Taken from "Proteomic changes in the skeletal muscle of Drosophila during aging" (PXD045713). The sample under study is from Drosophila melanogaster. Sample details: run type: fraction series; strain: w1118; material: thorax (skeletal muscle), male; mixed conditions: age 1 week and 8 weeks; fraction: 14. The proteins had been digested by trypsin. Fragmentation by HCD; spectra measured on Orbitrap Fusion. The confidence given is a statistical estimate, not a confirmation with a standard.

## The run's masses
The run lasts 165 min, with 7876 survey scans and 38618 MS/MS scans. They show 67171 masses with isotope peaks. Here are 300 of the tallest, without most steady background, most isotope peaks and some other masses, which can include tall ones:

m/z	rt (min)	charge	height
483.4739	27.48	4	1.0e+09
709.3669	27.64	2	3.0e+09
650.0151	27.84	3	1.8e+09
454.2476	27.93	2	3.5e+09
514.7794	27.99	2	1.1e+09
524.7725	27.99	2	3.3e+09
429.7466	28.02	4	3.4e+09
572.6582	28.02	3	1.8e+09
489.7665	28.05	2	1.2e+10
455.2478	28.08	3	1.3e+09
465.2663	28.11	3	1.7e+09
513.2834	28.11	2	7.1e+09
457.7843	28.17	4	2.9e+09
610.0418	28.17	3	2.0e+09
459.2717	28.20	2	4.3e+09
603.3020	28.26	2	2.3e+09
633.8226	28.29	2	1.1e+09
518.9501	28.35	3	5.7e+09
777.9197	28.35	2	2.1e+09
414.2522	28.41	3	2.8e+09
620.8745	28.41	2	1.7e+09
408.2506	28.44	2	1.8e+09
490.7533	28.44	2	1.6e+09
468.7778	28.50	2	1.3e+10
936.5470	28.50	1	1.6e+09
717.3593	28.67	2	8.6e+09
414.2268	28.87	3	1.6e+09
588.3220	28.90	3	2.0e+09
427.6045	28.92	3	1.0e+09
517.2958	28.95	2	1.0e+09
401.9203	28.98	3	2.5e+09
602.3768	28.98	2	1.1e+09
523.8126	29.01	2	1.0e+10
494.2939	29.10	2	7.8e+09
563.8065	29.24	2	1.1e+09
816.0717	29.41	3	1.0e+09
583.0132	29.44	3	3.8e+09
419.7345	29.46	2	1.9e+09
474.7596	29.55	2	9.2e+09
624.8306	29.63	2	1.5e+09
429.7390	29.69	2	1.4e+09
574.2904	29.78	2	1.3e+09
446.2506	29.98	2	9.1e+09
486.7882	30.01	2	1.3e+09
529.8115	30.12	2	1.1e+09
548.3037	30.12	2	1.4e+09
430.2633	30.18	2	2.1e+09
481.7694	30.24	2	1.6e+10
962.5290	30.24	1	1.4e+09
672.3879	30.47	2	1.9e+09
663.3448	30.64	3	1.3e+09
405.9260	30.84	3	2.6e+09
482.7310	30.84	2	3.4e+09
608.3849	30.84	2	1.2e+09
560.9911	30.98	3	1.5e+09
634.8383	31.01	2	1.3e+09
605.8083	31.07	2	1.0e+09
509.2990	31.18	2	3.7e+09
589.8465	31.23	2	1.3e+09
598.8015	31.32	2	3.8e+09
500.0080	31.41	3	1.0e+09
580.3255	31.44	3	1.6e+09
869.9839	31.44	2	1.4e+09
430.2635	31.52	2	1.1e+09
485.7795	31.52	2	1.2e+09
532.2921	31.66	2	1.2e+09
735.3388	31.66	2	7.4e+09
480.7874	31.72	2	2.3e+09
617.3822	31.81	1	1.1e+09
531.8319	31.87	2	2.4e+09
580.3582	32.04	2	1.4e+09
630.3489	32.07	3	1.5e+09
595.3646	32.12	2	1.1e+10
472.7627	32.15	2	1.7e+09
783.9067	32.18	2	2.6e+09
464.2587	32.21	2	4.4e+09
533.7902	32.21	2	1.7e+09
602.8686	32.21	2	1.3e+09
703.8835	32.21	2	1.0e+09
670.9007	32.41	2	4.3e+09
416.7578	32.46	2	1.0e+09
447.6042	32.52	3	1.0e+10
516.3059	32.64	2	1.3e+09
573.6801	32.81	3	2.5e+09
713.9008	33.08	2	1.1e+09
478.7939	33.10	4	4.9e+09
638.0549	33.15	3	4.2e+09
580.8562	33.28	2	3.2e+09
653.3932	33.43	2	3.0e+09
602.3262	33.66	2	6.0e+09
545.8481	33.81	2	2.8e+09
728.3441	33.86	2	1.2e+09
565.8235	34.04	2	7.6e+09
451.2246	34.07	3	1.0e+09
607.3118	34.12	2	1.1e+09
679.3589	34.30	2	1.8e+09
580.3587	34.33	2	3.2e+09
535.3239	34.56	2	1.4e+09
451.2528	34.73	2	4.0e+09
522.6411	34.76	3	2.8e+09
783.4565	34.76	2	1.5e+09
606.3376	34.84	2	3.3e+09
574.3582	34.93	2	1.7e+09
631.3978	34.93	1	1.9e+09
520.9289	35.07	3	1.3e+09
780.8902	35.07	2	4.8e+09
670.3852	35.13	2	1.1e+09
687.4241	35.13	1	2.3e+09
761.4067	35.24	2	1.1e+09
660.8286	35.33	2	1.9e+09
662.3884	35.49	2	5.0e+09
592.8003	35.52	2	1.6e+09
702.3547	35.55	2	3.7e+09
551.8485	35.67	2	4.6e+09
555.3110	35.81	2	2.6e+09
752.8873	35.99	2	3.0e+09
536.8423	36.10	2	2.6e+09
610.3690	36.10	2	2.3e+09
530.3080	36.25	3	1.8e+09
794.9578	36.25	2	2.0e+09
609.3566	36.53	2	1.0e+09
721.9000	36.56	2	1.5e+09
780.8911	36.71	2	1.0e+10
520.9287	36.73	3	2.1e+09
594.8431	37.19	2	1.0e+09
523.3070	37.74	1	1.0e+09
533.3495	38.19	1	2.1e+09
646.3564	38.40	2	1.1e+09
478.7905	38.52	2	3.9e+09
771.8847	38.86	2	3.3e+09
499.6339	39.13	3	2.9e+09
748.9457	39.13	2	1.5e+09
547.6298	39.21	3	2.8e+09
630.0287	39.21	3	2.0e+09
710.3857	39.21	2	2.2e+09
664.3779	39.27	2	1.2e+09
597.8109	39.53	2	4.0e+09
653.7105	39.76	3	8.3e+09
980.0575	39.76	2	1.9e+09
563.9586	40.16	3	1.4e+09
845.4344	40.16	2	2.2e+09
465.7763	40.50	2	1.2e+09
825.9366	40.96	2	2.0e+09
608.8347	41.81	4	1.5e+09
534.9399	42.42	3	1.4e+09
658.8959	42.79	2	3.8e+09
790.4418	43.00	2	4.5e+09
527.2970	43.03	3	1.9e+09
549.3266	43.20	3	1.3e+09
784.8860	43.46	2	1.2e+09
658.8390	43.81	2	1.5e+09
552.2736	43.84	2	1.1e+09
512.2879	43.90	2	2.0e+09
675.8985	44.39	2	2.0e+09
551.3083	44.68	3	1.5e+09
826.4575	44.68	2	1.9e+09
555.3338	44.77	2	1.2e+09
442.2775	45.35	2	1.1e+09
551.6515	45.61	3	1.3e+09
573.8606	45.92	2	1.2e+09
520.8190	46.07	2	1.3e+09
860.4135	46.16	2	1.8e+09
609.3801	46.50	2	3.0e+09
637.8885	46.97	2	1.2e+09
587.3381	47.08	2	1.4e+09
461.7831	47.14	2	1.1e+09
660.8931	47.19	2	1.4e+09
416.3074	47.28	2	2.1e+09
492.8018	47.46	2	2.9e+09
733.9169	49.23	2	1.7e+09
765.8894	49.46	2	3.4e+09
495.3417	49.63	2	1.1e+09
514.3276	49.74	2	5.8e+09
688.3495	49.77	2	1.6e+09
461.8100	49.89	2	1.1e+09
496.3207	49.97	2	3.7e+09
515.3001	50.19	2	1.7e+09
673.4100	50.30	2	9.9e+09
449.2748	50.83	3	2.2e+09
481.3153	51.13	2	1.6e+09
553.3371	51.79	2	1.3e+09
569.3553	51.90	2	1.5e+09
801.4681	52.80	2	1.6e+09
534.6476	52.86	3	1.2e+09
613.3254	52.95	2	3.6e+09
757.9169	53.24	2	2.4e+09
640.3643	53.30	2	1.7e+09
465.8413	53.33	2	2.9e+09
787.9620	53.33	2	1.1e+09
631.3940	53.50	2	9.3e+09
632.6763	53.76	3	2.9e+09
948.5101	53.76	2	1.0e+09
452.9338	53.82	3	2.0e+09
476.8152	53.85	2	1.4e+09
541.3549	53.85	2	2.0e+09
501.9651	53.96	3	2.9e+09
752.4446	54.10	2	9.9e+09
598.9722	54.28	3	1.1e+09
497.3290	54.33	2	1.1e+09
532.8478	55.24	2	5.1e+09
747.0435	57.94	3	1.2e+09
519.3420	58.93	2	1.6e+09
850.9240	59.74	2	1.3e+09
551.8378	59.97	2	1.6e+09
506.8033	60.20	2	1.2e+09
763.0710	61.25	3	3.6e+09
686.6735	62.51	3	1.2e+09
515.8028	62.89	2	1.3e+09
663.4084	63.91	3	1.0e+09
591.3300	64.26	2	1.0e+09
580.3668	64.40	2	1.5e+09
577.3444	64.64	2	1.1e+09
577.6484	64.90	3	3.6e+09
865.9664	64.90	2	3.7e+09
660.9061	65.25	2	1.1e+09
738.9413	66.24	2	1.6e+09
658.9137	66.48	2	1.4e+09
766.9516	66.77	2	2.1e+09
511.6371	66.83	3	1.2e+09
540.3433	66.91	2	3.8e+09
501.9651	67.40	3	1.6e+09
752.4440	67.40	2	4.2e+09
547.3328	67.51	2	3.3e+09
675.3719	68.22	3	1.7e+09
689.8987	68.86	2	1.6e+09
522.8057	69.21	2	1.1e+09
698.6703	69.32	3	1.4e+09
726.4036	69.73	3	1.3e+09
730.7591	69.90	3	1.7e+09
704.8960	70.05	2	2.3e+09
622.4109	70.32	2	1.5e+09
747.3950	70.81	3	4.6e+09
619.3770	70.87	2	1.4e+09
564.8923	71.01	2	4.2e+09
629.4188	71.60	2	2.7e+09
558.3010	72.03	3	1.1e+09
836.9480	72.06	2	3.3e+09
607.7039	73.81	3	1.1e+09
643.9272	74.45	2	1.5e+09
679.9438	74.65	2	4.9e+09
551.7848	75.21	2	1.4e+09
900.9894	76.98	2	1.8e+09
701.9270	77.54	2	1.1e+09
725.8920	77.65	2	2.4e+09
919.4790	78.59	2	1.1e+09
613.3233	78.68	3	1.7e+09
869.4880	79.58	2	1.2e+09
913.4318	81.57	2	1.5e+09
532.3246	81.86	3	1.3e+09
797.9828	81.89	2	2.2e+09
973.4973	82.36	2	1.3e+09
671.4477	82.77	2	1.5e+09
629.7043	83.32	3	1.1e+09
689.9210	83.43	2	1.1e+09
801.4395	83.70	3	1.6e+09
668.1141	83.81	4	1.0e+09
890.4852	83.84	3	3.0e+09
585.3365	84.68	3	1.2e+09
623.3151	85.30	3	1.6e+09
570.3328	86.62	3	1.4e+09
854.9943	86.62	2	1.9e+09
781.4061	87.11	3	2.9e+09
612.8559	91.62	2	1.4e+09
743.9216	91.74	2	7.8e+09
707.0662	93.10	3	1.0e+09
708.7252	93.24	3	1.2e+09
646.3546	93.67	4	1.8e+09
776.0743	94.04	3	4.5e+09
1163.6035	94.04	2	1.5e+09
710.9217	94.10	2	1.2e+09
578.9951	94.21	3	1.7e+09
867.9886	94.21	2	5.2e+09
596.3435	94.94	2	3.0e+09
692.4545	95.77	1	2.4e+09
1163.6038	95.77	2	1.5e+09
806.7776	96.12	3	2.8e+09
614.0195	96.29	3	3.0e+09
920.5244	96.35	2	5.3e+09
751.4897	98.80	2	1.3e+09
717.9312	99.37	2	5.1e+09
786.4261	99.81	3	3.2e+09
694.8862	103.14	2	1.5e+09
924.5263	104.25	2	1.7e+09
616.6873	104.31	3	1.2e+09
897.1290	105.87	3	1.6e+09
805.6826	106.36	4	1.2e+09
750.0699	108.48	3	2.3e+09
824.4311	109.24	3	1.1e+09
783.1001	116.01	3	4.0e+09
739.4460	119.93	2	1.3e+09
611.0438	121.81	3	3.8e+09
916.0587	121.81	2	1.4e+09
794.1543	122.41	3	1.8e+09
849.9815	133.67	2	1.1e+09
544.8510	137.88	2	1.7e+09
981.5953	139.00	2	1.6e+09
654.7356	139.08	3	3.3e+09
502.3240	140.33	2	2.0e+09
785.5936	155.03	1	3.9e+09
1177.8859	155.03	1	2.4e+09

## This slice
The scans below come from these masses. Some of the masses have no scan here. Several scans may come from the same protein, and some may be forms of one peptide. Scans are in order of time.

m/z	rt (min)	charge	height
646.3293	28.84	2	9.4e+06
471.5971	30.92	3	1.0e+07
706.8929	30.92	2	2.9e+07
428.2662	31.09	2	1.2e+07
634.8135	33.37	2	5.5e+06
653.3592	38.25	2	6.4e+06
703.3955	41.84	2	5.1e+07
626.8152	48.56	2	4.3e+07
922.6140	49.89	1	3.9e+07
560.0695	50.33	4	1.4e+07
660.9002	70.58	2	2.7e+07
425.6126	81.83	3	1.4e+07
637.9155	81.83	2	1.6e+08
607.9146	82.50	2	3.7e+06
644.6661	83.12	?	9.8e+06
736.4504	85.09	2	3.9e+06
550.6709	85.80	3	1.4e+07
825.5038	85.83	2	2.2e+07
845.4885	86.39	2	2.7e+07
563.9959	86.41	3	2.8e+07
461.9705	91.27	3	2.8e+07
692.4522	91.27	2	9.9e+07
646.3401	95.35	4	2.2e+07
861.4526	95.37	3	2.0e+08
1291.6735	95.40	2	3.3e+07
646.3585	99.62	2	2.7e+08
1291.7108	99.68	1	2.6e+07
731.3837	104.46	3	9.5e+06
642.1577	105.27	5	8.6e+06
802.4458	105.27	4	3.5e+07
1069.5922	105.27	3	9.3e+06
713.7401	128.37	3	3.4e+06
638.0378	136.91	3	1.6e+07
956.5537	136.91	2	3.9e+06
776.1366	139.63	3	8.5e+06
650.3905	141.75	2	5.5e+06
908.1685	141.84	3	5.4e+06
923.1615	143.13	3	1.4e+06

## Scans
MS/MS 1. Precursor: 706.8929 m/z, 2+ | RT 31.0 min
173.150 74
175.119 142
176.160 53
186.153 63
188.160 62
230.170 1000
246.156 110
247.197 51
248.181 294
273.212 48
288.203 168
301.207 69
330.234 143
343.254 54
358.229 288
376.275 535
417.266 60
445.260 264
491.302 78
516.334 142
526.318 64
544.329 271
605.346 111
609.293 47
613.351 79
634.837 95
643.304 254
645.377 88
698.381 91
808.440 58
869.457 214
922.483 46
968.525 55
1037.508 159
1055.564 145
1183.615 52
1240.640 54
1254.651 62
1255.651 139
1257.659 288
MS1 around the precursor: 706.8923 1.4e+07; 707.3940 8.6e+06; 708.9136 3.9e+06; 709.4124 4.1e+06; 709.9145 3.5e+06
Top candidate: [TMT6plex]-QSVYTNDK[TMT6plex] - 99%
Assignments:
y1: 376.275
y2: 491.302
y3: 605.346
y5: 869.457
y6: 968.525
y7: 1055.564
b1: 358.229
b2: 445.260
b3: 544.329
b5: 808.440
b6: 922.483
b7: 1037.508
b3-H2O: 526.318
a1: 330.234
a2: 417.266
a3: 516.334
precursor-NH3²⁺: 698.381
intact tag: 230.170

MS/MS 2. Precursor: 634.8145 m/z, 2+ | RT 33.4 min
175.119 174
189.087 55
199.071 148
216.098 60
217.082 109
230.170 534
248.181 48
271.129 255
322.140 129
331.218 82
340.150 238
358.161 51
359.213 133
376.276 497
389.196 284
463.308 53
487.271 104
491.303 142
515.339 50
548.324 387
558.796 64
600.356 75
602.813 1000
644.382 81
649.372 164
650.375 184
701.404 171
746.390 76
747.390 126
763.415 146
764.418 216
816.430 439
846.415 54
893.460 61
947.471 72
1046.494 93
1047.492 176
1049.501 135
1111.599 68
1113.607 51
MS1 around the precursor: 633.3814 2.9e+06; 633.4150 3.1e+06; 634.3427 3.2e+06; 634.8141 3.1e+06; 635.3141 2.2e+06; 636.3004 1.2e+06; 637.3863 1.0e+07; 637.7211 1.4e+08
Top candidate: [TMT6plex]-EQLTDMM[Oxidation]R - 90%; [TMT6plex]-EQLTDM[Oxidation]MR - 5%
Assignments under the best match:
y1: 175.119
b1: 359.213
b2: 487.271
b3: 600.356
b4: 701.404
b5: 816.430
b6: 947.471
y3-CH4SO: 389.196
y7-CH4SO: 846.415
a1: 331.218
precursor-CH4SO²⁺: 602.813
intact tag: 230.170

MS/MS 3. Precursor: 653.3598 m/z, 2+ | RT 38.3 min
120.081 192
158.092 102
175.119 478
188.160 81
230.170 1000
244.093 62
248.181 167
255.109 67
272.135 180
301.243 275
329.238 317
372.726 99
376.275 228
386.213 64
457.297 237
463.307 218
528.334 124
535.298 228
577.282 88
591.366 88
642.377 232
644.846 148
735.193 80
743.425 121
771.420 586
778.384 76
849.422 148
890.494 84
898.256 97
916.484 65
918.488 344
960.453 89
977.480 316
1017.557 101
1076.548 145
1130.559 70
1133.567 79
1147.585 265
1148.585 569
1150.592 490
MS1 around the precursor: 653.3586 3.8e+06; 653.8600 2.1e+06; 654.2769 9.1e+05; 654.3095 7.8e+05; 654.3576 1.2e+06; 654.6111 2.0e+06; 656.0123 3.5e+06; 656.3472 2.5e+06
Top candidate: [TMT6plex]-VQANEFVNR - 99%
Assignments:
y1: 175.119
y4: 535.298
y6: 778.384
y7: 849.422
y8: 977.480
b1: 329.238
b2: 457.297
b3: 528.334
b4: 642.377
b5: 771.420
b6: 918.488
b7: 1017.557
y1-NH3: 158.092
y2-NH3: 272.135
y8-NH3: 960.453
a1: 301.243
a5: 743.425
a6: 890.494
precursor-NH3²⁺: 644.846
internal NE: 244.093
imm(F): 120.081
intact tag: 230.170

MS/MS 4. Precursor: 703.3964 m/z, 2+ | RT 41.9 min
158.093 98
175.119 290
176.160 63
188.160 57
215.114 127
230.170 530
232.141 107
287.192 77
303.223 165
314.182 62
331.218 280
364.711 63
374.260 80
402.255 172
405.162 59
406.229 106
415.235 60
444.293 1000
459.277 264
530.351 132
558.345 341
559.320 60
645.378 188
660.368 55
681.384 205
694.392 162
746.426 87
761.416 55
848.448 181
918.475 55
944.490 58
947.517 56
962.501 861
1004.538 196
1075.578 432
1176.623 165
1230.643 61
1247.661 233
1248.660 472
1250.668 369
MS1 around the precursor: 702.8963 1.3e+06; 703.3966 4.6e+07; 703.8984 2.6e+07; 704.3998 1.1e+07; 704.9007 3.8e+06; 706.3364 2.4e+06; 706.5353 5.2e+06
Top candidate: [TMT6plex]-TAGVSTTDLVGR - 99%
Assignments:
y1: 175.119
y2: 232.141
y4: 444.293
y5: 559.320
y6: 660.368
y7: 761.416
y8: 848.448
y9: 947.517
y10: 1004.538
b1: 331.218
b2: 402.255
b3: 459.277
b4: 558.345
b5: 645.378
b6: 746.426
b8: 962.501
b9: 1075.578
y1-NH3: 158.093
y2-NH3: 215.114
y3-NH3: 314.182
b8-H2O: 944.490
a1: 303.223
a2: 374.260
a4: 530.351
precursor-H2O²⁺: 694.392
internal STTD: 405.162
intact tag: 230.170

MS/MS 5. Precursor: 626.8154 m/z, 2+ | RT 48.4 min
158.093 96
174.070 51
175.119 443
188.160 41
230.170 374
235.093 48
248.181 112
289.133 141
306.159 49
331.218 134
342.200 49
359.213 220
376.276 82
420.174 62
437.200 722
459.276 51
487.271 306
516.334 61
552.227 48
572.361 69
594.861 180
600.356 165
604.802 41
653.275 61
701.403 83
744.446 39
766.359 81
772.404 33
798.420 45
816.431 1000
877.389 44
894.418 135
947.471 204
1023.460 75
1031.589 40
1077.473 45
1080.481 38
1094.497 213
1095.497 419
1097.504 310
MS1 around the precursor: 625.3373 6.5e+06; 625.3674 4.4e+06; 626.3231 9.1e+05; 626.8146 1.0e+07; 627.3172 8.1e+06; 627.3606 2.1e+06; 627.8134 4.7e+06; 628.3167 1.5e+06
Compared with scan 2, the neutral mass is about 16.00 Da lighter. The peaks in common include scan 2's b1, b2, b3, b4, b5, b6 and y1.
Top candidate: [TMT6plex]-EQLTDMMR - 99%
Assignments:
y1: 175.119
y2: 306.159
y3: 437.200
y4: 552.227
y5: 653.275
y6: 766.359
y7: 894.418
b1: 359.213
b2: 487.271
b3: 600.356
b4: 701.403
b5: 816.431
b6: 947.471
y1-NH3: 158.093
y2-NH3: 289.133
y3-NH3: 420.174
y7-NH3: 877.389
b5-H2O: 798.420
a1: 331.218
a2: 459.276
a3: 572.361
intact tag: 230.170

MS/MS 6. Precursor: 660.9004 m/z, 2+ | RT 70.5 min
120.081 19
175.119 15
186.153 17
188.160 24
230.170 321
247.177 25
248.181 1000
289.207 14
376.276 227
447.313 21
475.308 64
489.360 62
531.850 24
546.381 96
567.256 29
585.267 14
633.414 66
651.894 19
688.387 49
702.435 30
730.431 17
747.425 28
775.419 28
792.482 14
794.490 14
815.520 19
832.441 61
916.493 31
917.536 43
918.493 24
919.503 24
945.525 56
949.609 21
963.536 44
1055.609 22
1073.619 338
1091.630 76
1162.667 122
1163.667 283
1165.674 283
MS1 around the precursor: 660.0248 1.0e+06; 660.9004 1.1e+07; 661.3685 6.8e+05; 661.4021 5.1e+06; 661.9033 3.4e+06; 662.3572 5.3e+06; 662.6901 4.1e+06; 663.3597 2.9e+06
Top candidate: [TMT6plex]-EGLM[Oxidation]VGLK[TMT6plex] - 60%
Assignments:
y1: 376.276
y2: 489.360
y3: 546.381
y5: 792.482
b5: 775.419
b6: 832.441
b7: 945.525
a5: 747.425
a7: 917.536
precursor-H2O²⁺: 651.894
intact tag: 230.170

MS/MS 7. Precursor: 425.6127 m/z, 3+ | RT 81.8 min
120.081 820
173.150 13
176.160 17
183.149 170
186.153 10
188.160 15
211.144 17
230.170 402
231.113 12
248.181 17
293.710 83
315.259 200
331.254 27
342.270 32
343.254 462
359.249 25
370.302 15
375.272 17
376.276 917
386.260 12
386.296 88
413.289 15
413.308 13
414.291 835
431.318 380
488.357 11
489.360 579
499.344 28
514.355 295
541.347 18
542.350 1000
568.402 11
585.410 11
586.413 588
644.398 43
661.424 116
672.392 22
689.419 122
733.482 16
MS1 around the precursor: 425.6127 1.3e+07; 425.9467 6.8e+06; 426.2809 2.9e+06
Top candidate: [TMT6plex]-IAQFPIK[TMT6plex] - 99%
Assignments:
y1: 376.276
y2: 489.360
y3: 586.413
y3²⁺: 293.710
y4: 733.482
b1: 343.254
b2: 414.291
b3: 542.350
b4: 689.419
y1-NH3: 359.249
y3-H2O: 568.402
b4-NH3: 672.392
a1: 315.259
a2: 386.296
a3: 514.355
a4: 661.424
internal PI-CO: 183.149
internal PI: 211.144
imm(F): 120.081
intact tag: 230.170

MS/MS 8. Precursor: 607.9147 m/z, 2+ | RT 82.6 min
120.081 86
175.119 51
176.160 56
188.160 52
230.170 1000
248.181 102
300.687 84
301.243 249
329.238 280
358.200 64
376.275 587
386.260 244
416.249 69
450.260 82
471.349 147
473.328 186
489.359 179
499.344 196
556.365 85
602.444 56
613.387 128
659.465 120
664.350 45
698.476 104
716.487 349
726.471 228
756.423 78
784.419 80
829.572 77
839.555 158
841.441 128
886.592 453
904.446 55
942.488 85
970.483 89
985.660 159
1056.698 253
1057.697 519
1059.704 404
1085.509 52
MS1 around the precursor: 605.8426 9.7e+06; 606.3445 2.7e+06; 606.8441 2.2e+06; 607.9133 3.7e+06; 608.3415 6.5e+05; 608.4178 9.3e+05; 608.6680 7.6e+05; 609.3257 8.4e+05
Top candidate: [TMT6plex]-VGIGGLIK[TMT6plex] - 99%
Assignments:
y1: 376.275
y2: 489.359
y3: 602.444
y4: 659.465
y5: 716.487
y6: 829.572
y7: 886.592
b1: 329.238
b2: 386.260
b3: 499.344
b4: 556.365
b5: 613.387
b6: 726.471
b7: 839.555
a1: 301.243
a3: 471.349
a6: 698.476
intact tag: 230.170

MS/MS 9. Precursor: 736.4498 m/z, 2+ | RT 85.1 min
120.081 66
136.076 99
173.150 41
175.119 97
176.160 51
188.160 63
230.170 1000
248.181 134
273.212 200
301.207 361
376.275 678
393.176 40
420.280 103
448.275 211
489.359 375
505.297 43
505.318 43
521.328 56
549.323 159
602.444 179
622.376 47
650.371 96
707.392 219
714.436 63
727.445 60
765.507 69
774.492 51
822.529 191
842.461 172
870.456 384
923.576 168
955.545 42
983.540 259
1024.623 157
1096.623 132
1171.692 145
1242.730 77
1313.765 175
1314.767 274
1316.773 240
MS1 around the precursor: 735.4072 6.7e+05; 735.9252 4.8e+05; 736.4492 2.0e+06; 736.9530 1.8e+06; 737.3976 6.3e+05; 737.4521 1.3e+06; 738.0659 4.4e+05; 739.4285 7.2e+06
Top candidate: [TMT6plex]-AFTTGYILK[TMT6plex] - 99%
Assignments:
y1: 376.275
y2: 489.359
y3: 602.444
y4: 765.507
y5: 822.529
y6: 923.576
y7: 1024.623
y8: 1171.692
b1: 301.207
b2: 448.275
b3: 549.323
b4: 650.371
b5: 707.392
b6: 870.456
b7: 983.540
b8: 1096.623
a1: 273.212
a2: 420.280
a3: 521.328
a4: 622.376
a6: 842.461
a7: 955.545
precursor-H2O²⁺: 727.445
imm(F): 120.081
imm(Y): 136.076
intact tag: 230.170

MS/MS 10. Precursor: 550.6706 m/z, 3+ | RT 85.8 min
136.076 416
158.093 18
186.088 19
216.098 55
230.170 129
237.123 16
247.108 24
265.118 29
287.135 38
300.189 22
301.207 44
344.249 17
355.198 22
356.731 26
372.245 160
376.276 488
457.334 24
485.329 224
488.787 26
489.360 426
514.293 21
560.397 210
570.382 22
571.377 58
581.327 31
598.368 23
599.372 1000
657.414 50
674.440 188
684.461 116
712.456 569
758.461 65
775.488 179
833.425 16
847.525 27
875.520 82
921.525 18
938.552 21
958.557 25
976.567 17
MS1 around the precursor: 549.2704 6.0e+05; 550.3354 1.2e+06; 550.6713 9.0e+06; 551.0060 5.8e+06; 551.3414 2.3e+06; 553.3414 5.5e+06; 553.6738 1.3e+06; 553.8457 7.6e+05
Top candidate: [TMT6plex]-AALNLYTNALK[TMT6plex] - 99%
Assignments:
y1: 376.276
y2: 489.360
y3: 560.397
y4: 674.440
y5: 775.488
y6: 938.552
b1: 301.207
b2: 372.245
b3: 485.329
b4: 599.372
b5: 712.456
b6: 875.520
b7: 976.567
y4-NH3: 657.414
y5-NH3: 758.461
y6-NH3: 921.525
b7-H2O: 958.557
a2: 344.249
a3: 457.334
a4: 571.377
a5: 684.461
a6: 847.525
internal NA-CO: 158.093
internal NA: 186.088
internal TN: 216.098
internal YT-CO: 237.123
internal YT-H2O: 247.108
internal YT: 265.118
internal TNA: 287.135
imm(Y): 136.076
intact tag: 230.170

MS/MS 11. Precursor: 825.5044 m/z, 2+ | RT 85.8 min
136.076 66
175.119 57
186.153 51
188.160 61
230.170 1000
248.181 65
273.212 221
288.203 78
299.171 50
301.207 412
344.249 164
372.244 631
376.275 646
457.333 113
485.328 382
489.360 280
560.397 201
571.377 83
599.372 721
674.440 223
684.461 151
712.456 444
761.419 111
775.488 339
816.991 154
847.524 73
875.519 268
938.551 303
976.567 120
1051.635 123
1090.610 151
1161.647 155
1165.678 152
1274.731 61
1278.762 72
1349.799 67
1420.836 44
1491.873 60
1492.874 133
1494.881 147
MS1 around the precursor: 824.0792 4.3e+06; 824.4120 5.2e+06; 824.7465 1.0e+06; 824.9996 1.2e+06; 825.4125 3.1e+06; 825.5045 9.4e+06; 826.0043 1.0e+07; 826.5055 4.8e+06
The same neutral mass as scan 10, in a different charge state and at about the same time. Recurring here: scan 10's b6, b7, y1, y2, y3, y4, y5 and y6.
Top candidate: [TMT6plex]-AALNLYTNALK[TMT6plex] - 99%
Assignments:
y1: 376.275
y2: 489.360
y3: 560.397
y4: 674.440
y5: 775.488
y6: 938.551
y7: 1051.635
y8: 1165.678
y9: 1278.762
y10: 1349.799
b1: 301.207
b2: 372.244
b3: 485.328
b4: 599.372
b5: 712.456
b6: 875.519
b7: 976.567
b8: 1090.610
b9: 1161.647
b10: 1274.731
a1: 273.212
a2: 344.249
a3: 457.333
a4: 571.377
a5: 684.461
a6: 847.524
precursor-NH3²⁺: 816.991
internal ALN: 299.171
imm(Y): 136.076
intact tag: 230.170

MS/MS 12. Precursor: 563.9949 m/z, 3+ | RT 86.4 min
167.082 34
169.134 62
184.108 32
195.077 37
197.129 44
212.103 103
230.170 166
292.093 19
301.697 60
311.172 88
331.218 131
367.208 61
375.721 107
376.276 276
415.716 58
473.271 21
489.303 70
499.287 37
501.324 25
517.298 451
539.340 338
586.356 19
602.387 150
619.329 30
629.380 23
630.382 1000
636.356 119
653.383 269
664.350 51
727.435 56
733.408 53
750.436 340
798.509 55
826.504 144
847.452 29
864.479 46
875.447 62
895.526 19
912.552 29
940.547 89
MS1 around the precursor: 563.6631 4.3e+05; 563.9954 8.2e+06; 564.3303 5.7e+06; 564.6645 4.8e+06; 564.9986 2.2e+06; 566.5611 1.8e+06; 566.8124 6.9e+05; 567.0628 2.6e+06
Top candidate: [TMT6plex]-TWLPVNPNYK[TMT6plex] - 99%
Assignments:
y1: 376.276
y2: 539.340
y3: 653.383
y4: 750.436
y4²⁺: 375.721
y5: 864.479
b1: 331.218
b2: 517.298
b3: 630.382
b4: 727.435
b5: 826.504
b6: 940.547
y3-NH3: 636.356
y4-NH3: 733.408
y4-NH3²⁺: 367.208
y5-NH3: 847.452
b2-H2O: 499.287
a2: 489.303
a3: 602.387
a5: 798.509
a6: 912.552
internal PV-CO: 169.134
internal NP-CO: 184.108
internal PV: 197.129
internal NP: 212.103
internal PVN: 311.172
intact tag: 230.170

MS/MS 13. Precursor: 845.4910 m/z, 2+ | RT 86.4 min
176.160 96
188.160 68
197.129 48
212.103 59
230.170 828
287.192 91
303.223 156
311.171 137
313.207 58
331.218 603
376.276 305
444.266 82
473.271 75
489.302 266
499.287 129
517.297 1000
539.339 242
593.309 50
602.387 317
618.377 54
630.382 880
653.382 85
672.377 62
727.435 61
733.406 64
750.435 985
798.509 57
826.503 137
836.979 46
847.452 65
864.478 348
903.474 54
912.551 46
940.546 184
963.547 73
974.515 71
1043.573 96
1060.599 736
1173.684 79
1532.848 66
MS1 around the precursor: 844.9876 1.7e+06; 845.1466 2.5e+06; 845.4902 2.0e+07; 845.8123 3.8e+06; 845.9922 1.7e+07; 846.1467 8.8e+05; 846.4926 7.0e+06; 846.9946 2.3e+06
The same neutral mass as scan 12, at another charge and at about the same time. The peaks in common include scan 12's b4, b5, b6, y1, y2, y3, y4 and y5.
Top candidate: [TMT6plex]-TWLPVNPNYK[TMT6plex] - 99%
Assignments:
y1: 376.276
y2: 539.339
y3: 653.382
y4: 750.435
y5: 864.478
y6: 963.547
y7: 1060.599
y8: 1173.684
b1: 331.218
b2: 517.297
b3: 630.382
b4: 727.435
b5: 826.503
b6: 940.546
y4-NH3: 733.406
y5-NH3: 847.452
y7-NH3: 1043.573
b2-H2O: 499.287
a1: 303.223
a2: 489.302
a3: 602.387
a5: 798.509
a6: 912.551
precursor-NH3²⁺: 836.979
internal PV: 197.129
internal NP: 212.103
internal PVN: 311.171
intact tag: 230.170

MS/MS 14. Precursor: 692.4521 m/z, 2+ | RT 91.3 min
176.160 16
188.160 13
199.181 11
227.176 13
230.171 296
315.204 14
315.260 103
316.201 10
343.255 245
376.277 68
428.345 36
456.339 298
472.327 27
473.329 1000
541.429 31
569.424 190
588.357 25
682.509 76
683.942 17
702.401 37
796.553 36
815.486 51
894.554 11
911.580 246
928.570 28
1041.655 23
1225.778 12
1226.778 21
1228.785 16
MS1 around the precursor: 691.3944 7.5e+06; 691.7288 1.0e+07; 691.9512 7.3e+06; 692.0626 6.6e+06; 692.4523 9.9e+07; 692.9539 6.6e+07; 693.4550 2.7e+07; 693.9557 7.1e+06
Top candidate: [TMT6plex]-LLILNDPK[TMT6plex] - 99%
Assignments:
y1: 376.277
y2: 473.329
y3: 588.357
y4: 702.401
y5: 815.486
y6: 928.570
y7: 1041.655
b1: 343.255
b2: 456.339
b3: 569.424
b4: 682.509
b5: 796.553
b6: 911.580
b6-NH3: 894.554
a1: 315.260
a2: 428.345
a3: 541.429
precursor-NH3²⁺: 683.942
internal LI-CO: 199.181
internal LI: 227.176
intact tag: 230.171

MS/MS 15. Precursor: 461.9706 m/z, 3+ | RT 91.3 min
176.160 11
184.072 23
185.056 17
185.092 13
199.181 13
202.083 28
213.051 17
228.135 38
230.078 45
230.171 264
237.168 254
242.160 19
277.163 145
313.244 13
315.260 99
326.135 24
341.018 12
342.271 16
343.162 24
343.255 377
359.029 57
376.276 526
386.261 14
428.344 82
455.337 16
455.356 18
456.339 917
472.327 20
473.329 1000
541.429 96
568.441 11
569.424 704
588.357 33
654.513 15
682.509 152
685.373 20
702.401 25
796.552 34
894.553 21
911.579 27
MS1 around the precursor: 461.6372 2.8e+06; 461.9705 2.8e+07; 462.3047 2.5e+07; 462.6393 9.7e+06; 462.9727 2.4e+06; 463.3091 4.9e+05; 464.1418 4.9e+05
Same neutral mass as scan 14, at another charge and at about the same time. Recurring here: scan 14's b3, b4, b5, b6, y1, y2, y3 and y4.
Top candidate: [TMT6plex]-LLILNDPK[TMT6plex] - 99%
Assignments:
y1: 376.276
y2: 473.329
y2²⁺: 237.168
y3: 588.357
y4: 702.401
b1: 343.255
b2: 456.339
b3: 569.424
b4: 682.509
b5: 796.552
b6: 911.579
y4-NH3: 685.373
b6-NH3: 894.553
a1: 315.260
a2: 428.344
a3: 541.429
a4: 654.513
internal ND-CO: 202.083
internal LN: 228.135
internal ND: 230.078
internal LND: 343.162
intact tag: 230.171

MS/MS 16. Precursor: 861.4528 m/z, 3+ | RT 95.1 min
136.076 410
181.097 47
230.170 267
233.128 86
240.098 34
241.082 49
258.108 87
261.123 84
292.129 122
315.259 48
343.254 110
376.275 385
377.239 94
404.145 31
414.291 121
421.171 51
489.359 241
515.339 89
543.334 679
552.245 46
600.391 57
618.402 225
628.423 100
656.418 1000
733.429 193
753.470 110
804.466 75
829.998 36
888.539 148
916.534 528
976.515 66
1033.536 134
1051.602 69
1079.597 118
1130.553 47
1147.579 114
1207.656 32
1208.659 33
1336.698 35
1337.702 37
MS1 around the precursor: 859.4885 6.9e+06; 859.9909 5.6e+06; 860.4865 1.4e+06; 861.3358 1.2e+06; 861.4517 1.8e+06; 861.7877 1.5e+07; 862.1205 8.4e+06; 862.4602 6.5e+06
Top candidate: [TMT6plex]-LAELPYYQEVNGDGADELK[TMT6plex] - 99%
Assignments:
y1: 376.275
y2: 489.359
y3: 618.402
y4: 733.429
y5: 804.466
y7: 976.515
y8: 1033.536
y9: 1147.579
b1: 343.254
b2: 414.291
b3: 543.334
b4: 656.418
b5: 753.470
b6: 916.534
b7: 1079.597
b8: 1207.656
b9: 1336.698
y3-H2O: 600.391
y9-NH3: 1130.553
a1: 315.259
a3: 515.339
a4: 628.423
a6: 888.539
a7: 1051.602
internal PY-CO: 233.128
internal QE-H2O: 240.098
internal QE: 258.108
internal PY: 261.123
internal YQ: 292.129
internal YQE: 421.171
internal PYYQ: 552.245
imm(Y): 136.076
intact tag: 230.170
b8 isotope: 1208.659
b9 isotope: 1337.702

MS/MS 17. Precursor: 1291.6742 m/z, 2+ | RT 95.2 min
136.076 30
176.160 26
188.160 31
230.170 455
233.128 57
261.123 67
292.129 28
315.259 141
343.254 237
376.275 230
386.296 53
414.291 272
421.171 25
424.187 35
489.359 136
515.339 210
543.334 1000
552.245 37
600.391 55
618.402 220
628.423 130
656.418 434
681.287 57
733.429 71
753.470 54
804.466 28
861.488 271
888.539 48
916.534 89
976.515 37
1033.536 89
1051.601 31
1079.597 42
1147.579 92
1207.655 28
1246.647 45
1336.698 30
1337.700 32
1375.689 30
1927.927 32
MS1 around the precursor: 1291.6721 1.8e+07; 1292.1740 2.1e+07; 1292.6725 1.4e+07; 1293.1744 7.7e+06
The same neutral mass as scan 16, in a different charge state and at about the same time. The peaks in common include that scan's y1, y2, y3, y4, y5, y7, y8 and y9.
Top candidate: [TMT6plex]-LAELPYYQEVNGDGADELK[TMT6plex] - 99%
Assignments:
y1: 376.275
y2: 489.359
y3: 618.402
y4: 733.429
y5: 804.466
y6: 861.488
y7: 976.515
y8: 1033.536
y9: 1147.579
y10: 1246.647
y11: 1375.689
b1: 343.254
b2: 414.291
b3: 543.334
b4: 656.418
b5: 753.470
b6: 916.534
b7: 1079.597
b8: 1207.655
b9: 1336.698
y3-H2O: 600.391
a1: 315.259
a2: 386.296
a3: 515.339
a4: 628.423
a6: 888.539
a7: 1051.601
internal PY-CO: 233.128
internal PY: 261.123
internal YQ: 292.129
internal YQE: 421.171
internal PYY: 424.187
internal PYYQ: 552.245
internal PYYQE: 681.287
imm(Y): 136.076
intact tag: 230.170
b9 isotope: 1337.700

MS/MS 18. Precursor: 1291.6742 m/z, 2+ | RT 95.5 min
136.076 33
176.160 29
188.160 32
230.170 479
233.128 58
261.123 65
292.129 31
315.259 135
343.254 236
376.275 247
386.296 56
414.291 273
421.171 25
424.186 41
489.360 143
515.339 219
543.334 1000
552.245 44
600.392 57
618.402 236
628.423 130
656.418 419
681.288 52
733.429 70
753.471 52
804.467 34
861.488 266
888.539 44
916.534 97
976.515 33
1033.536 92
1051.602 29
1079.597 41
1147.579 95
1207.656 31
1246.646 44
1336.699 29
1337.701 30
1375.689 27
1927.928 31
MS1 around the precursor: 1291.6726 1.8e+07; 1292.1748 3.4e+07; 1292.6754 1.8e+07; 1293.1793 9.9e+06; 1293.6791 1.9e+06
The same precursor as scan 17 and at about the same time. Recurring here: that scan's y4, y5, y6, y7, y8, y9, y10 and y11.
Top candidate: [TMT6plex]-LAELPYYQEVNGDGADELK[TMT6plex] - 99%
Assignments:
y1: 376.275
y2: 489.360
y3: 618.402
y4: 733.429
y5: 804.467
y6: 861.488
y7: 976.515
y8: 1033.536
y9: 1147.579
y10: 1246.646
y11: 1375.689
b1: 343.254
b2: 414.291
b3: 543.334
b4: 656.418
b5: 753.471
b6: 916.534
b7: 1079.597
b8: 1207.656
b9: 1336.699
y3-H2O: 600.392
a1: 315.259
a2: 386.296
a3: 515.339
a4: 628.423
a6: 888.539
a7: 1051.602
internal PY-CO: 233.128
internal PY: 261.123
internal YQ: 292.129
internal YQE: 421.171
internal PYY: 424.186
internal PYYQ: 552.245
internal PYYQE: 681.288
imm(Y): 136.076
intact tag: 230.170
b9 isotope: 1337.701

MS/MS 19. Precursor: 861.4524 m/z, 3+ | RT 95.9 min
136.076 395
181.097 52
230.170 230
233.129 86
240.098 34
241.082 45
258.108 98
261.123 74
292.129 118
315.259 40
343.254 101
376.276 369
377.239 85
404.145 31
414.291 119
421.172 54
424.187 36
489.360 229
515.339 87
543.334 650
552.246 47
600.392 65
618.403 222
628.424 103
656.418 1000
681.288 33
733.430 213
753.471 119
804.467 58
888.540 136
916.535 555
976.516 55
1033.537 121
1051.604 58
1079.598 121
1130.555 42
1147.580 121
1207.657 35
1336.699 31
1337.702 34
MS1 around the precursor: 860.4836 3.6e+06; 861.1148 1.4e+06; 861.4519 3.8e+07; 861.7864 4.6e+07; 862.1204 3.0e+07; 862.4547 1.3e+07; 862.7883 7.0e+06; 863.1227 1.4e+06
Same precursor as scan 16. Recurring here: that scan's y1, y2, y3, y4, y5, y7, y8 and y9.
Top candidate: [TMT6plex]-LAELPYYQEVNGDGADELK[TMT6plex] - 99%
Assignments:
y1: 376.276
y2: 489.360
y3: 618.403
y4: 733.430
y5: 804.467
y7: 976.516
y8: 1033.537
y9: 1147.580
b1: 343.254
b2: 414.291
b3: 543.334
b4: 656.418
b5: 753.471
b6: 916.535
b7: 1079.598
b8: 1207.657
b9: 1336.699
y3-H2O: 600.392
y9-NH3: 1130.555
a1: 315.259
a3: 515.339
a4: 628.424
a6: 888.540
a7: 1051.604
internal PY-CO: 233.129
internal QE-H2O: 240.098
internal QE: 258.108
internal PY: 261.123
internal YQ: 292.129
internal YQE: 421.172
internal PYY: 424.187
internal PYYQ: 552.246
internal PYYQE: 681.288
imm(Y): 136.076
intact tag: 230.170
b9 isotope: 1337.702

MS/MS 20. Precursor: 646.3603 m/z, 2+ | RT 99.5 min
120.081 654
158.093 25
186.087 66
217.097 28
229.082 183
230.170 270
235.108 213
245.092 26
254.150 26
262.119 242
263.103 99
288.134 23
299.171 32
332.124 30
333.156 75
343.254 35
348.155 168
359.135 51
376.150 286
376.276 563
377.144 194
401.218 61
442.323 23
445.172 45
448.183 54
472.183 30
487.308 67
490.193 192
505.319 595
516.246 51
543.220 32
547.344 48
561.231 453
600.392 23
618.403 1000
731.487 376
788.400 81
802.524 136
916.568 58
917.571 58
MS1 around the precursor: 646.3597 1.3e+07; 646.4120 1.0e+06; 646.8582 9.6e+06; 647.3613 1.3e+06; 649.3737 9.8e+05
Top candidate: [Acetyl]-ADFNAILEK[TMT6plex] - 99%
Assignments:
y1: 376.276
y2: 505.319
y3: 618.403
y4: 731.487
y5: 802.524
y6: 916.568
b2: 229.082
b3: 376.150
b4: 490.193
b5: 561.231
y2-H2O: 487.308
y3-H2O: 600.392
b4-H2O: 472.183
b5-H2O: 543.220
a3: 348.155
internal NA-CO: 158.093
internal NA: 186.087
internal DF-CO: 235.108
internal FN: 262.119
internal DF: 263.103
internal NAI: 299.171
internal FNA: 333.156
internal DFN: 377.144
internal DFNA: 448.183
imm(F): 120.081
intact tag: 230.170
y6 isotope: 917.571

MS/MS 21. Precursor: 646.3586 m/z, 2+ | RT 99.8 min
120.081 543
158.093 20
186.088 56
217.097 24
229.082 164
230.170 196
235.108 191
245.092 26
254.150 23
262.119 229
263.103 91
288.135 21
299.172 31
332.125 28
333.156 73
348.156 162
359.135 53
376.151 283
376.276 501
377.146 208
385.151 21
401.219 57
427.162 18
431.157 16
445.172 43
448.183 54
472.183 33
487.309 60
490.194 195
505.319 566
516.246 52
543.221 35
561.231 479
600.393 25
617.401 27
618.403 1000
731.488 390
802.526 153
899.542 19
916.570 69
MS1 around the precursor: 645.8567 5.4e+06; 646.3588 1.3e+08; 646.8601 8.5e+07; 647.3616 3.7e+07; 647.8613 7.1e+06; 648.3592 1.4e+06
Same precursor as scan 20 and at about the same time. Recurring here: scan 20's b4, b5, y1, y2, y3, y4, y5 and y6.
Top candidate: [Acetyl]-ADFNAILEK[TMT6plex] - 99%
Assignments:
y1: 376.276
y2: 505.319
y3: 618.403
y4: 731.488
y5: 802.526
y6: 916.570
b2: 229.082
b3: 376.151
b4: 490.194
b5: 561.231
y2-H2O: 487.309
y3-H2O: 600.393
y6-NH3: 899.542
b4-H2O: 472.183
b5-H2O: 543.221
a3: 348.156
internal NA-CO: 158.093
internal NA: 186.088
internal DF-CO: 235.108
internal FN: 262.119
internal DF: 263.103
internal NAI: 299.172
internal FNA: 333.156
internal DFN: 377.146
internal DFNA: 448.183
imm(F): 120.081
intact tag: 230.170

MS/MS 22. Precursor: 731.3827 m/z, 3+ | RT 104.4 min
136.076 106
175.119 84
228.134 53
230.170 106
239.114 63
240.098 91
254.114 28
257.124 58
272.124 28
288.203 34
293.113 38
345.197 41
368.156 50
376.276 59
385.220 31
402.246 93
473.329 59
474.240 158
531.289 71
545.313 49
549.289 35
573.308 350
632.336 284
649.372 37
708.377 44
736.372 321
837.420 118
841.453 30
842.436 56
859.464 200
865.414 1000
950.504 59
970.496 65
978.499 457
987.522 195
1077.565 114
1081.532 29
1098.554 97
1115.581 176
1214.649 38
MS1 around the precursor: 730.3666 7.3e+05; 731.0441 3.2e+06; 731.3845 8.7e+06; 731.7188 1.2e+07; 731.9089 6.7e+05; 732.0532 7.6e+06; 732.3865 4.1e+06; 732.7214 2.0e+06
Top candidate: [TMT6plex]-DEVYELVQQQVTENLR - 99%
Assignments:
y1: 175.119
y2: 288.203
y3: 402.246
y4: 531.289
y5: 632.336
y7: 859.464
y8: 987.522
y9: 1115.581
y10: 1214.649
b1: 345.197
b2: 474.240
b3: 573.308
b4: 736.372
b5: 865.414
b6: 978.499
b7: 1077.565
y3-NH3: 385.220
y7-H2O: 841.453
y7-NH3: 842.436
y8-NH3: 970.496
y9-NH3: 1098.554
y9-H2O²⁺: 549.289
a3: 545.313
a4: 708.377
a5: 837.420
a6: 950.504
internal VQ: 228.134
internal QQ: 257.124
internal YE: 293.113
imm(Y): 136.076
intact tag: 230.170

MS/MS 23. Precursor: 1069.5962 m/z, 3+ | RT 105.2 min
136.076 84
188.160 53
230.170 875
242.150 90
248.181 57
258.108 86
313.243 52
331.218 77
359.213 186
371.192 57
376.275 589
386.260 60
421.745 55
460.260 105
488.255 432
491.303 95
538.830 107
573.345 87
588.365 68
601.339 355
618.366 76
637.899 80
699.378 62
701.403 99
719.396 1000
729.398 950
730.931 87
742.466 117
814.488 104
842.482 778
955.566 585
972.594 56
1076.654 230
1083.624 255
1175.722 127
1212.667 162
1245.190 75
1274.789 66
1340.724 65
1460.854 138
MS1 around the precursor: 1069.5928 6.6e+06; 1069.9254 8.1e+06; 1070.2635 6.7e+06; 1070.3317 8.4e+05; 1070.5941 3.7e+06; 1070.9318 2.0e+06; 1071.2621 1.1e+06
Top candidate: [TMT6plex]-EELQLLQEQGSYVGEVVK[TMT6plex]PMDK[TMT6plex] - 99%
Assignments:
y1: 376.275
y2: 491.303
y4: 719.396
y5: 1076.654
y5²⁺: 538.830
y6: 1175.722
y6²⁺: 588.365
y7: 1274.789
y7²⁺: 637.899
y9: 1460.854
y9²⁺: 730.931
b1: 359.213
b2: 488.255
b3: 601.339
b4: 729.398
b5: 842.482
b6: 955.566
b7: 1083.624
b8: 1212.667
b9: 1340.724
a1: 331.218
a2: 460.260
a3: 573.345
a4: 701.403
a5: 814.488
internal LQ: 242.150
internal QE: 258.108
internal ELQ: 371.192
imm(Y): 136.076
intact tag: 230.170

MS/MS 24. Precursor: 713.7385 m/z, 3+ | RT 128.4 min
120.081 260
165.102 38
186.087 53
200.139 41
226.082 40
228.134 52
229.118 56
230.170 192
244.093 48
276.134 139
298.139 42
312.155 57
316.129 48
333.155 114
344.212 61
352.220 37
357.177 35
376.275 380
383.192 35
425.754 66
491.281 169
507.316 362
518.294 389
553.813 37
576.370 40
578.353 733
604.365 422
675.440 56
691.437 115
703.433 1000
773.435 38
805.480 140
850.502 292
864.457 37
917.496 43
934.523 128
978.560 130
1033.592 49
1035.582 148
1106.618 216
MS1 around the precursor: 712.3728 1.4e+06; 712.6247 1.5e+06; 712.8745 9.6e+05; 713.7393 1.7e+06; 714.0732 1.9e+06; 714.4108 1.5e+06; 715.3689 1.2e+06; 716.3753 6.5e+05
Top candidate: [TMT6plex]-NFLVFQGAVENIAMK[TMT6plex] - 99%
Assignments:
y1: 376.275
y2: 507.316
y3: 578.353
y4: 691.437
y5: 805.480
y6: 934.523
y7: 1033.592
b1: 344.212
b2: 491.281
b3: 604.365
b4: 703.433
b5: 850.502
b6: 978.560
b7: 1035.582
b8: 1106.618
y6-NH3: 917.496
a3: 576.370
a4: 675.440
internal QG: 186.087
internal NI-CO: 200.139
internal EN-H2O: 226.082
internal NI: 228.134
internal VE: 229.118
internal EN: 244.093
internal FQ: 276.134
internal FQG: 333.155
internal ENI: 357.177
imm(F): 120.081
intact tag: 230.170

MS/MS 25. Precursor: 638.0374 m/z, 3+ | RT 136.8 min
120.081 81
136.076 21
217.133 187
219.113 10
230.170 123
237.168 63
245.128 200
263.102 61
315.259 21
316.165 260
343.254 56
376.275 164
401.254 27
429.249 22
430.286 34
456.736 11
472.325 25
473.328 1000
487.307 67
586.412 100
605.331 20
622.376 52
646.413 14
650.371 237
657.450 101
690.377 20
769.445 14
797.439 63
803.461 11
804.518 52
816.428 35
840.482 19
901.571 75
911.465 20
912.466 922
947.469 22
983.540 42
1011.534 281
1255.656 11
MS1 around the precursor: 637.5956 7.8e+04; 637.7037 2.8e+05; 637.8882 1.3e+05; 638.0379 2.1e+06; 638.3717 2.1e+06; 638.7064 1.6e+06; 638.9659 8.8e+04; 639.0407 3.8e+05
Top candidate: [TMT6plex]-LSGYFDVPFALPK[TMT6plex] - 99%
Assignments:
y1: 376.275
y2: 473.328
y2²⁺: 237.168
y3: 586.412
y4: 657.450
y5: 804.518
y6: 901.571
b1: 343.254
b2: 430.286
b3: 487.307
b4: 650.371
b5: 797.439
b6: 912.466
b7: 1011.534
b9: 1255.656
a1: 315.259
a4: 622.376
a5: 769.445
a7: 983.540
internal PF-CO: 217.133
internal FA: 219.113
internal PF: 245.128
internal FD: 263.102
internal PFA: 316.165
internal PFAL: 429.249
imm(F): 120.081
imm(Y): 136.076
intact tag: 230.170

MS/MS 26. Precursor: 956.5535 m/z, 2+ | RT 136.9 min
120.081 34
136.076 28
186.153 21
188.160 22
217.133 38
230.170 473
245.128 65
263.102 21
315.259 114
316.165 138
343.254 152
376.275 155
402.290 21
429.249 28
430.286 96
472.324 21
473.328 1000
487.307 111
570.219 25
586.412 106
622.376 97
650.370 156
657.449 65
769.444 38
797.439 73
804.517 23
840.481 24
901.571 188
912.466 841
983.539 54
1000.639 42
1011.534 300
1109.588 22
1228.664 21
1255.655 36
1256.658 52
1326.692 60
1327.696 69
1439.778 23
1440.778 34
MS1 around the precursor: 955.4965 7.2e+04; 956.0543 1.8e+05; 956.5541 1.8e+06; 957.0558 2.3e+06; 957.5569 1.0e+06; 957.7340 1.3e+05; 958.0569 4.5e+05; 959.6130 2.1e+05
Same neutral mass as scan 25, in a different charge state and at about the same time. The peaks in common include that scan's b7, b9, y1, y2, y3, y4, y5 and y6.
Top candidate: [TMT6plex]-LSGYFDVPFALPK[TMT6plex] - 99%
Assignments:
y1: 376.275
y2: 473.328
y3: 586.412
y4: 657.449
y5: 804.517
y6: 901.571
y7: 1000.639
b1: 343.254
b2: 430.286
b3: 487.307
b4: 650.370
b5: 797.439
b6: 912.466
b7: 1011.534
b9: 1255.655
b10: 1326.692
b11: 1439.778
a1: 315.259
a2: 402.290
a4: 622.376
a5: 769.444
a7: 983.539
internal PF-CO: 217.133
internal PF: 245.128
internal FD: 263.102
internal PFA: 316.165
internal PFAL: 429.249
imm(F): 120.081
imm(Y): 136.076
intact tag: 230.170
b9 isotope: 1256.658
b10 isotope: 1327.696
b11 isotope: 1440.778

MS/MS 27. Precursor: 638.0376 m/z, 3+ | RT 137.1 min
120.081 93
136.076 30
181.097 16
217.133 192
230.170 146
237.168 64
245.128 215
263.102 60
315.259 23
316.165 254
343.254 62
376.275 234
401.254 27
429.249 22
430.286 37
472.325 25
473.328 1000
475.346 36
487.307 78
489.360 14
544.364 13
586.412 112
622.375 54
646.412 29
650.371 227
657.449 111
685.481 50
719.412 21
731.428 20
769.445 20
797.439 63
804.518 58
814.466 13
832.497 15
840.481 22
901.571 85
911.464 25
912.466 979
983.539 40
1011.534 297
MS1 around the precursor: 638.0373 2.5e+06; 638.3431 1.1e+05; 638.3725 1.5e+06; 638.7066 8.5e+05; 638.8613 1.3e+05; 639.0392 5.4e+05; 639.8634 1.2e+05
The same precursor as scan 25 and at about the same time. Shared peaks include scan 25's b7, y1, y2, y2²⁺, y3, y4, y5 and y6.
Top candidate: [TMT6plex]-LSGYFDVPFALPK[TMT6plex] - 99%
Assignments:
y1: 376.275
y2: 473.328
y2²⁺: 237.168
y3: 586.412
y4: 657.449
y5: 804.518
y6: 901.571
b1: 343.254
b2: 430.286
b3: 487.307
b4: 650.371
b5: 797.439
b6: 912.466
b7: 1011.534
a1: 315.259
a4: 622.375
a5: 769.445
a7: 983.539
internal PF-CO: 217.133
internal PF: 245.128
internal FD: 263.102
internal PFA: 316.165
internal PFAL: 429.249
imm(F): 120.081
imm(Y): 136.076
intact tag: 230.170

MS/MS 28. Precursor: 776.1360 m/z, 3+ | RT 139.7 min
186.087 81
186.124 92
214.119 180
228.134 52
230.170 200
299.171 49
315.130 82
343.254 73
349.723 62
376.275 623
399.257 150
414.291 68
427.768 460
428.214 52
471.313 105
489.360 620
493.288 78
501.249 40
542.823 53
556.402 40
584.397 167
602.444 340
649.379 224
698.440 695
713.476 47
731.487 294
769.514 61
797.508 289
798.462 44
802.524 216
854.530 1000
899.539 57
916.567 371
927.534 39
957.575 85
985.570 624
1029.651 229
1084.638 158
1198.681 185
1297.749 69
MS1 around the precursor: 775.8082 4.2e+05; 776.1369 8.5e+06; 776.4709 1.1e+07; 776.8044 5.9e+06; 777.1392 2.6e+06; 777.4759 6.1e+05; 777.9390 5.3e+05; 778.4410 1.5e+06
Top candidate: [TMT6plex]-LAGLNVGMVNVINAEIIK[TMT6plex] - 99%
Assignments:
y1: 376.275
y2: 489.360
y3: 602.444
y4: 731.487
y5: 802.524
y6: 916.567
y7: 1029.651
b1: 343.254
b2: 414.291
b3: 471.313
b4: 584.397
b5: 698.440
b6: 797.508
b7: 854.530
b8: 985.570
b9: 1084.638
b10: 1198.681
b11: 1297.749
y4-H2O: 713.476
y6-NH3: 899.539
a4: 556.402
a6: 769.514
a8: 957.575
internal NA: 186.087
internal NV-CO: 186.124
internal NV: 214.119
internal LN: 228.134
internal INA: 299.171
internal NAE: 315.130
internal INAE: 428.214
intact tag: 230.170

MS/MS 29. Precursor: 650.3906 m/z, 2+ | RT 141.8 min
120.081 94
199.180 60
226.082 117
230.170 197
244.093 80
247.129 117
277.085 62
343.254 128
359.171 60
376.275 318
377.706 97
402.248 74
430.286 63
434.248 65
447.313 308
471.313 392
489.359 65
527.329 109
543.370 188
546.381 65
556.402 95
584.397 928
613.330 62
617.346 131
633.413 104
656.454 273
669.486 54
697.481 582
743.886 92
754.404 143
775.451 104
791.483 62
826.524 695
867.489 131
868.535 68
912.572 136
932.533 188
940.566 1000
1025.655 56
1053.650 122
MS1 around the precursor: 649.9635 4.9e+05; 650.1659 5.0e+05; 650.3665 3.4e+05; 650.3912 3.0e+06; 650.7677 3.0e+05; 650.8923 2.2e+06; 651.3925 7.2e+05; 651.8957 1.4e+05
Top candidate: [TMT6plex]-FDYVLGK[TMT6plex] - 35%
Assignments:
y1: 376.275
y3: 546.381
b4: 754.404
b5: 867.489
y5-NH3: 791.483
imm(F): 120.081
intact tag: 230.170

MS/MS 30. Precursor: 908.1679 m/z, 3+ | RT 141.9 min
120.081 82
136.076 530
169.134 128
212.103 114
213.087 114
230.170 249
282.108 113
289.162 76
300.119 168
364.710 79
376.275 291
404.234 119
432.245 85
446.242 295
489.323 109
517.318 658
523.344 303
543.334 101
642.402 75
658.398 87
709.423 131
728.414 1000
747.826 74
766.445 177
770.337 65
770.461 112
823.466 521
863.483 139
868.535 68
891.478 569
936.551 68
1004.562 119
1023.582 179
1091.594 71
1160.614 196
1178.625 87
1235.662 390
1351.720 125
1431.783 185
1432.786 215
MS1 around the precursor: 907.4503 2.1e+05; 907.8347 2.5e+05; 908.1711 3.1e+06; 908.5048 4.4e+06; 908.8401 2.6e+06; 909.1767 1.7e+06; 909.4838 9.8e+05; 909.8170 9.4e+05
Top candidate: [TMT6plex]-SSLPNYLSSLPVPDSIGGWFK[TMT6plex] - 99%
Assignments:
y1: 376.275
y2: 523.344
y3: 709.423
y4: 766.445
y5: 823.466
y6: 936.551
y7: 1023.582
y9: 1235.662
y11: 1431.783
b2: 404.234
b3: 517.318
b5: 728.414
b6: 891.478
b7: 1004.562
b8: 1091.594
b9: 1178.625
b9-H2O: 1160.614
a3: 489.323
a6: 863.483
internal PN: 212.103
internal PD: 213.087
internal PDS-H2O: 282.108
internal PDS: 300.119
imm(F): 120.081
imm(Y): 136.076
intact tag: 230.170
y11 isotope: 1432.786

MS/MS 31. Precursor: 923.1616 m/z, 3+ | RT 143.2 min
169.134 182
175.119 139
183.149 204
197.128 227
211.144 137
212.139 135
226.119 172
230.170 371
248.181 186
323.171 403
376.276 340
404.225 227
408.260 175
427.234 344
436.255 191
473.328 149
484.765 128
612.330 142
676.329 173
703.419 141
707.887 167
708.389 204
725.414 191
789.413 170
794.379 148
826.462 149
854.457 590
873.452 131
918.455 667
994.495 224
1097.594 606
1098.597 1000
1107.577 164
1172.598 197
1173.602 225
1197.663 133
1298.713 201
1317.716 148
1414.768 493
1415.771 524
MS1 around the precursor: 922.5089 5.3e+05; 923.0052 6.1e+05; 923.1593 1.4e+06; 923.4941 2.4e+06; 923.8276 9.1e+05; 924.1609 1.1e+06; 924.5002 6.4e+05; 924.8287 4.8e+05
Top candidate: [TMT6plex]-M[Oxidation]GNAGLEPPQLPPILSLFAGDQTR - 90%
Assignments:
y1: 175.119
y3: 404.225
y7: 794.379
y9: 994.495
y10: 1107.577
y12: 1317.716
y13: 1414.768
y13²⁺: 707.887
b5: 676.329
b6: 789.413
b7: 918.455
b5-CH4SO: 612.330
b6-CH4SO: 725.414
b7-CH4SO: 854.457
internal PPQ: 323.171
internal PPQL: 436.255
intact tag: 230.170
y13²⁺ isotope: 708.389
y13 isotope: 1415.771

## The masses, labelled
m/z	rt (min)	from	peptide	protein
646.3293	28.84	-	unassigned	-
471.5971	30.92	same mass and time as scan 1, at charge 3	[TMT6plex]-QSVYTNDK[TMT6plex]	Aminopeptidase (Q8MRN5)
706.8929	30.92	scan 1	[TMT6plex]-QSVYTNDK[TMT6plex]	Aminopeptidase (Q8MRN5)
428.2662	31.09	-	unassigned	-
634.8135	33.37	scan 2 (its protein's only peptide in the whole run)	[TMT6plex]-EQLTDMM[Oxidation]R (site uncertain)	p47 (rests on one peptide)
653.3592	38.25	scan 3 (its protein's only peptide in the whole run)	[TMT6plex]-VQANEFVNR	GalT4 (rests on one peptide)
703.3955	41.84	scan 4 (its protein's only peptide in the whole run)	[TMT6plex]-TAGVSTTDLVGR	Pect (rests on one peptide)
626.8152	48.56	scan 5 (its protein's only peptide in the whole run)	[TMT6plex]-EQLTDMMR	p47 (rests on one peptide)
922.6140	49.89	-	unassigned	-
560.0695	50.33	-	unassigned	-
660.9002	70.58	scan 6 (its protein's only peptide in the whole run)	[TMT6plex]-EGLM[Oxidation]VGLK[TMT6plex] (uncertain)	Oseg1, if the peptide is right (rests on one peptide)
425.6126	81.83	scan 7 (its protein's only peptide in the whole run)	[TMT6plex]-IAQFPIK[TMT6plex]	roh (rests on one peptide)
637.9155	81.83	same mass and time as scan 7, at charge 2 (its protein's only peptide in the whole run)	[TMT6plex]-IAQFPIK[TMT6plex]	roh (rests on one peptide)
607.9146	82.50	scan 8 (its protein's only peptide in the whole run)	[TMT6plex]-VGIGGLIK[TMT6plex]	Aasdh (rests on one peptide)
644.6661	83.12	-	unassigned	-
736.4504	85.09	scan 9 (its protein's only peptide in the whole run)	[TMT6plex]-AFTTGYILK[TMT6plex]	M1BP (rests on one peptide)
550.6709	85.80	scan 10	[TMT6plex]-AALNLYTNALK[TMT6plex]	vnc
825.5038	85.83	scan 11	[TMT6plex]-AALNLYTNALK[TMT6plex]	vnc
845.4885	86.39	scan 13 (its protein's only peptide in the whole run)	[TMT6plex]-TWLPVNPNYK[TMT6plex]	alpha-glucosidase (B5RJ23) (rests on one peptide)
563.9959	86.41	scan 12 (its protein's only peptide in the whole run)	[TMT6plex]-TWLPVNPNYK[TMT6plex]	alpha-glucosidase (B5RJ23) (rests on one peptide)
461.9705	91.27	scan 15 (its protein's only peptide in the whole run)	[TMT6plex]-LLILNDPK[TMT6plex]	Dmac2 (rests on one peptide)
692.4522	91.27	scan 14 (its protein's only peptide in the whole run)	[TMT6plex]-LLILNDPK[TMT6plex]	Dmac2 (rests on one peptide)
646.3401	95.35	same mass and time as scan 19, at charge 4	[TMT6plex]-LAELPYYQEVNGDGADELK[TMT6plex]	MIP15314p (D2NUG2)
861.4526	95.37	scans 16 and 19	[TMT6plex]-LAELPYYQEVNGDGADELK[TMT6plex]	MIP15314p (D2NUG2)
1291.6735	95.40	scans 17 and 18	[TMT6plex]-LAELPYYQEVNGDGADELK[TMT6plex]	MIP15314p (D2NUG2)
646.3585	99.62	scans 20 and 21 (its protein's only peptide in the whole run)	[Acetyl]-ADFNAILEK[TMT6plex]	Acbp5 (rests on one peptide)
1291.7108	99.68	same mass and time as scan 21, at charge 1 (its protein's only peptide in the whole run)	[Acetyl]-ADFNAILEK[TMT6plex]	Acbp5 (rests on one peptide)
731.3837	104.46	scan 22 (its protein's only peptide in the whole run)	[TMT6plex]-DEVYELVQQQVTENLR	IP13628p (C4XVL8) (rests on one peptide)
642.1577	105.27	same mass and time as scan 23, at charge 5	[TMT6plex]-EELQLLQEQGSYVGEVVK[TMT6plex]PMDK[TMT6plex]	Rpt6
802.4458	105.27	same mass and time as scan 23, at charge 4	[TMT6plex]-EELQLLQEQGSYVGEVVK[TMT6plex]PMDK[TMT6plex]	Rpt6
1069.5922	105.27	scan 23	[TMT6plex]-EELQLLQEQGSYVGEVVK[TMT6plex]PMDK[TMT6plex]	Rpt6
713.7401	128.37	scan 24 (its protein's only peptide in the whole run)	[TMT6plex]-NFLVFQGAVENIAMK[TMT6plex]	SMC1 (rests on one peptide)
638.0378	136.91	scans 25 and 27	[TMT6plex]-LSGYFDVPFALPK[TMT6plex]	Aminopeptidase (Q8MRN5)
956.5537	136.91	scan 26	[TMT6plex]-LSGYFDVPFALPK[TMT6plex]	Aminopeptidase (Q8MRN5)
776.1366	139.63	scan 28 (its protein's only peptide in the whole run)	[TMT6plex]-LAGLNVGMVNVINAEIIK[TMT6plex]	gw (rests on one peptide)
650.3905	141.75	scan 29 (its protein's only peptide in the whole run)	[TMT6plex]-FDYVLGK[TMT6plex] (only a guess)	IP06917p (Q4V5L4), if the peptide is right (rests on one peptide)
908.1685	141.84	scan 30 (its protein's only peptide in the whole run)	[TMT6plex]-SSLPNYLSSLPVPDSIGGWFK[TMT6plex]	Cisd (rests on one peptide)
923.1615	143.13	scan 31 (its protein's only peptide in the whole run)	[TMT6plex]-M[Oxidation]GNAGLEPPQLPPILSLFAGDQTR	Ork1 (rests on one peptide)

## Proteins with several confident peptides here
- Scans 1, 25, 26 and 27: 2 peptides of Aminopeptidase (CG5839, Q8MRN5). These scans cover residues 295-307 and 531-538 of its 952 residues.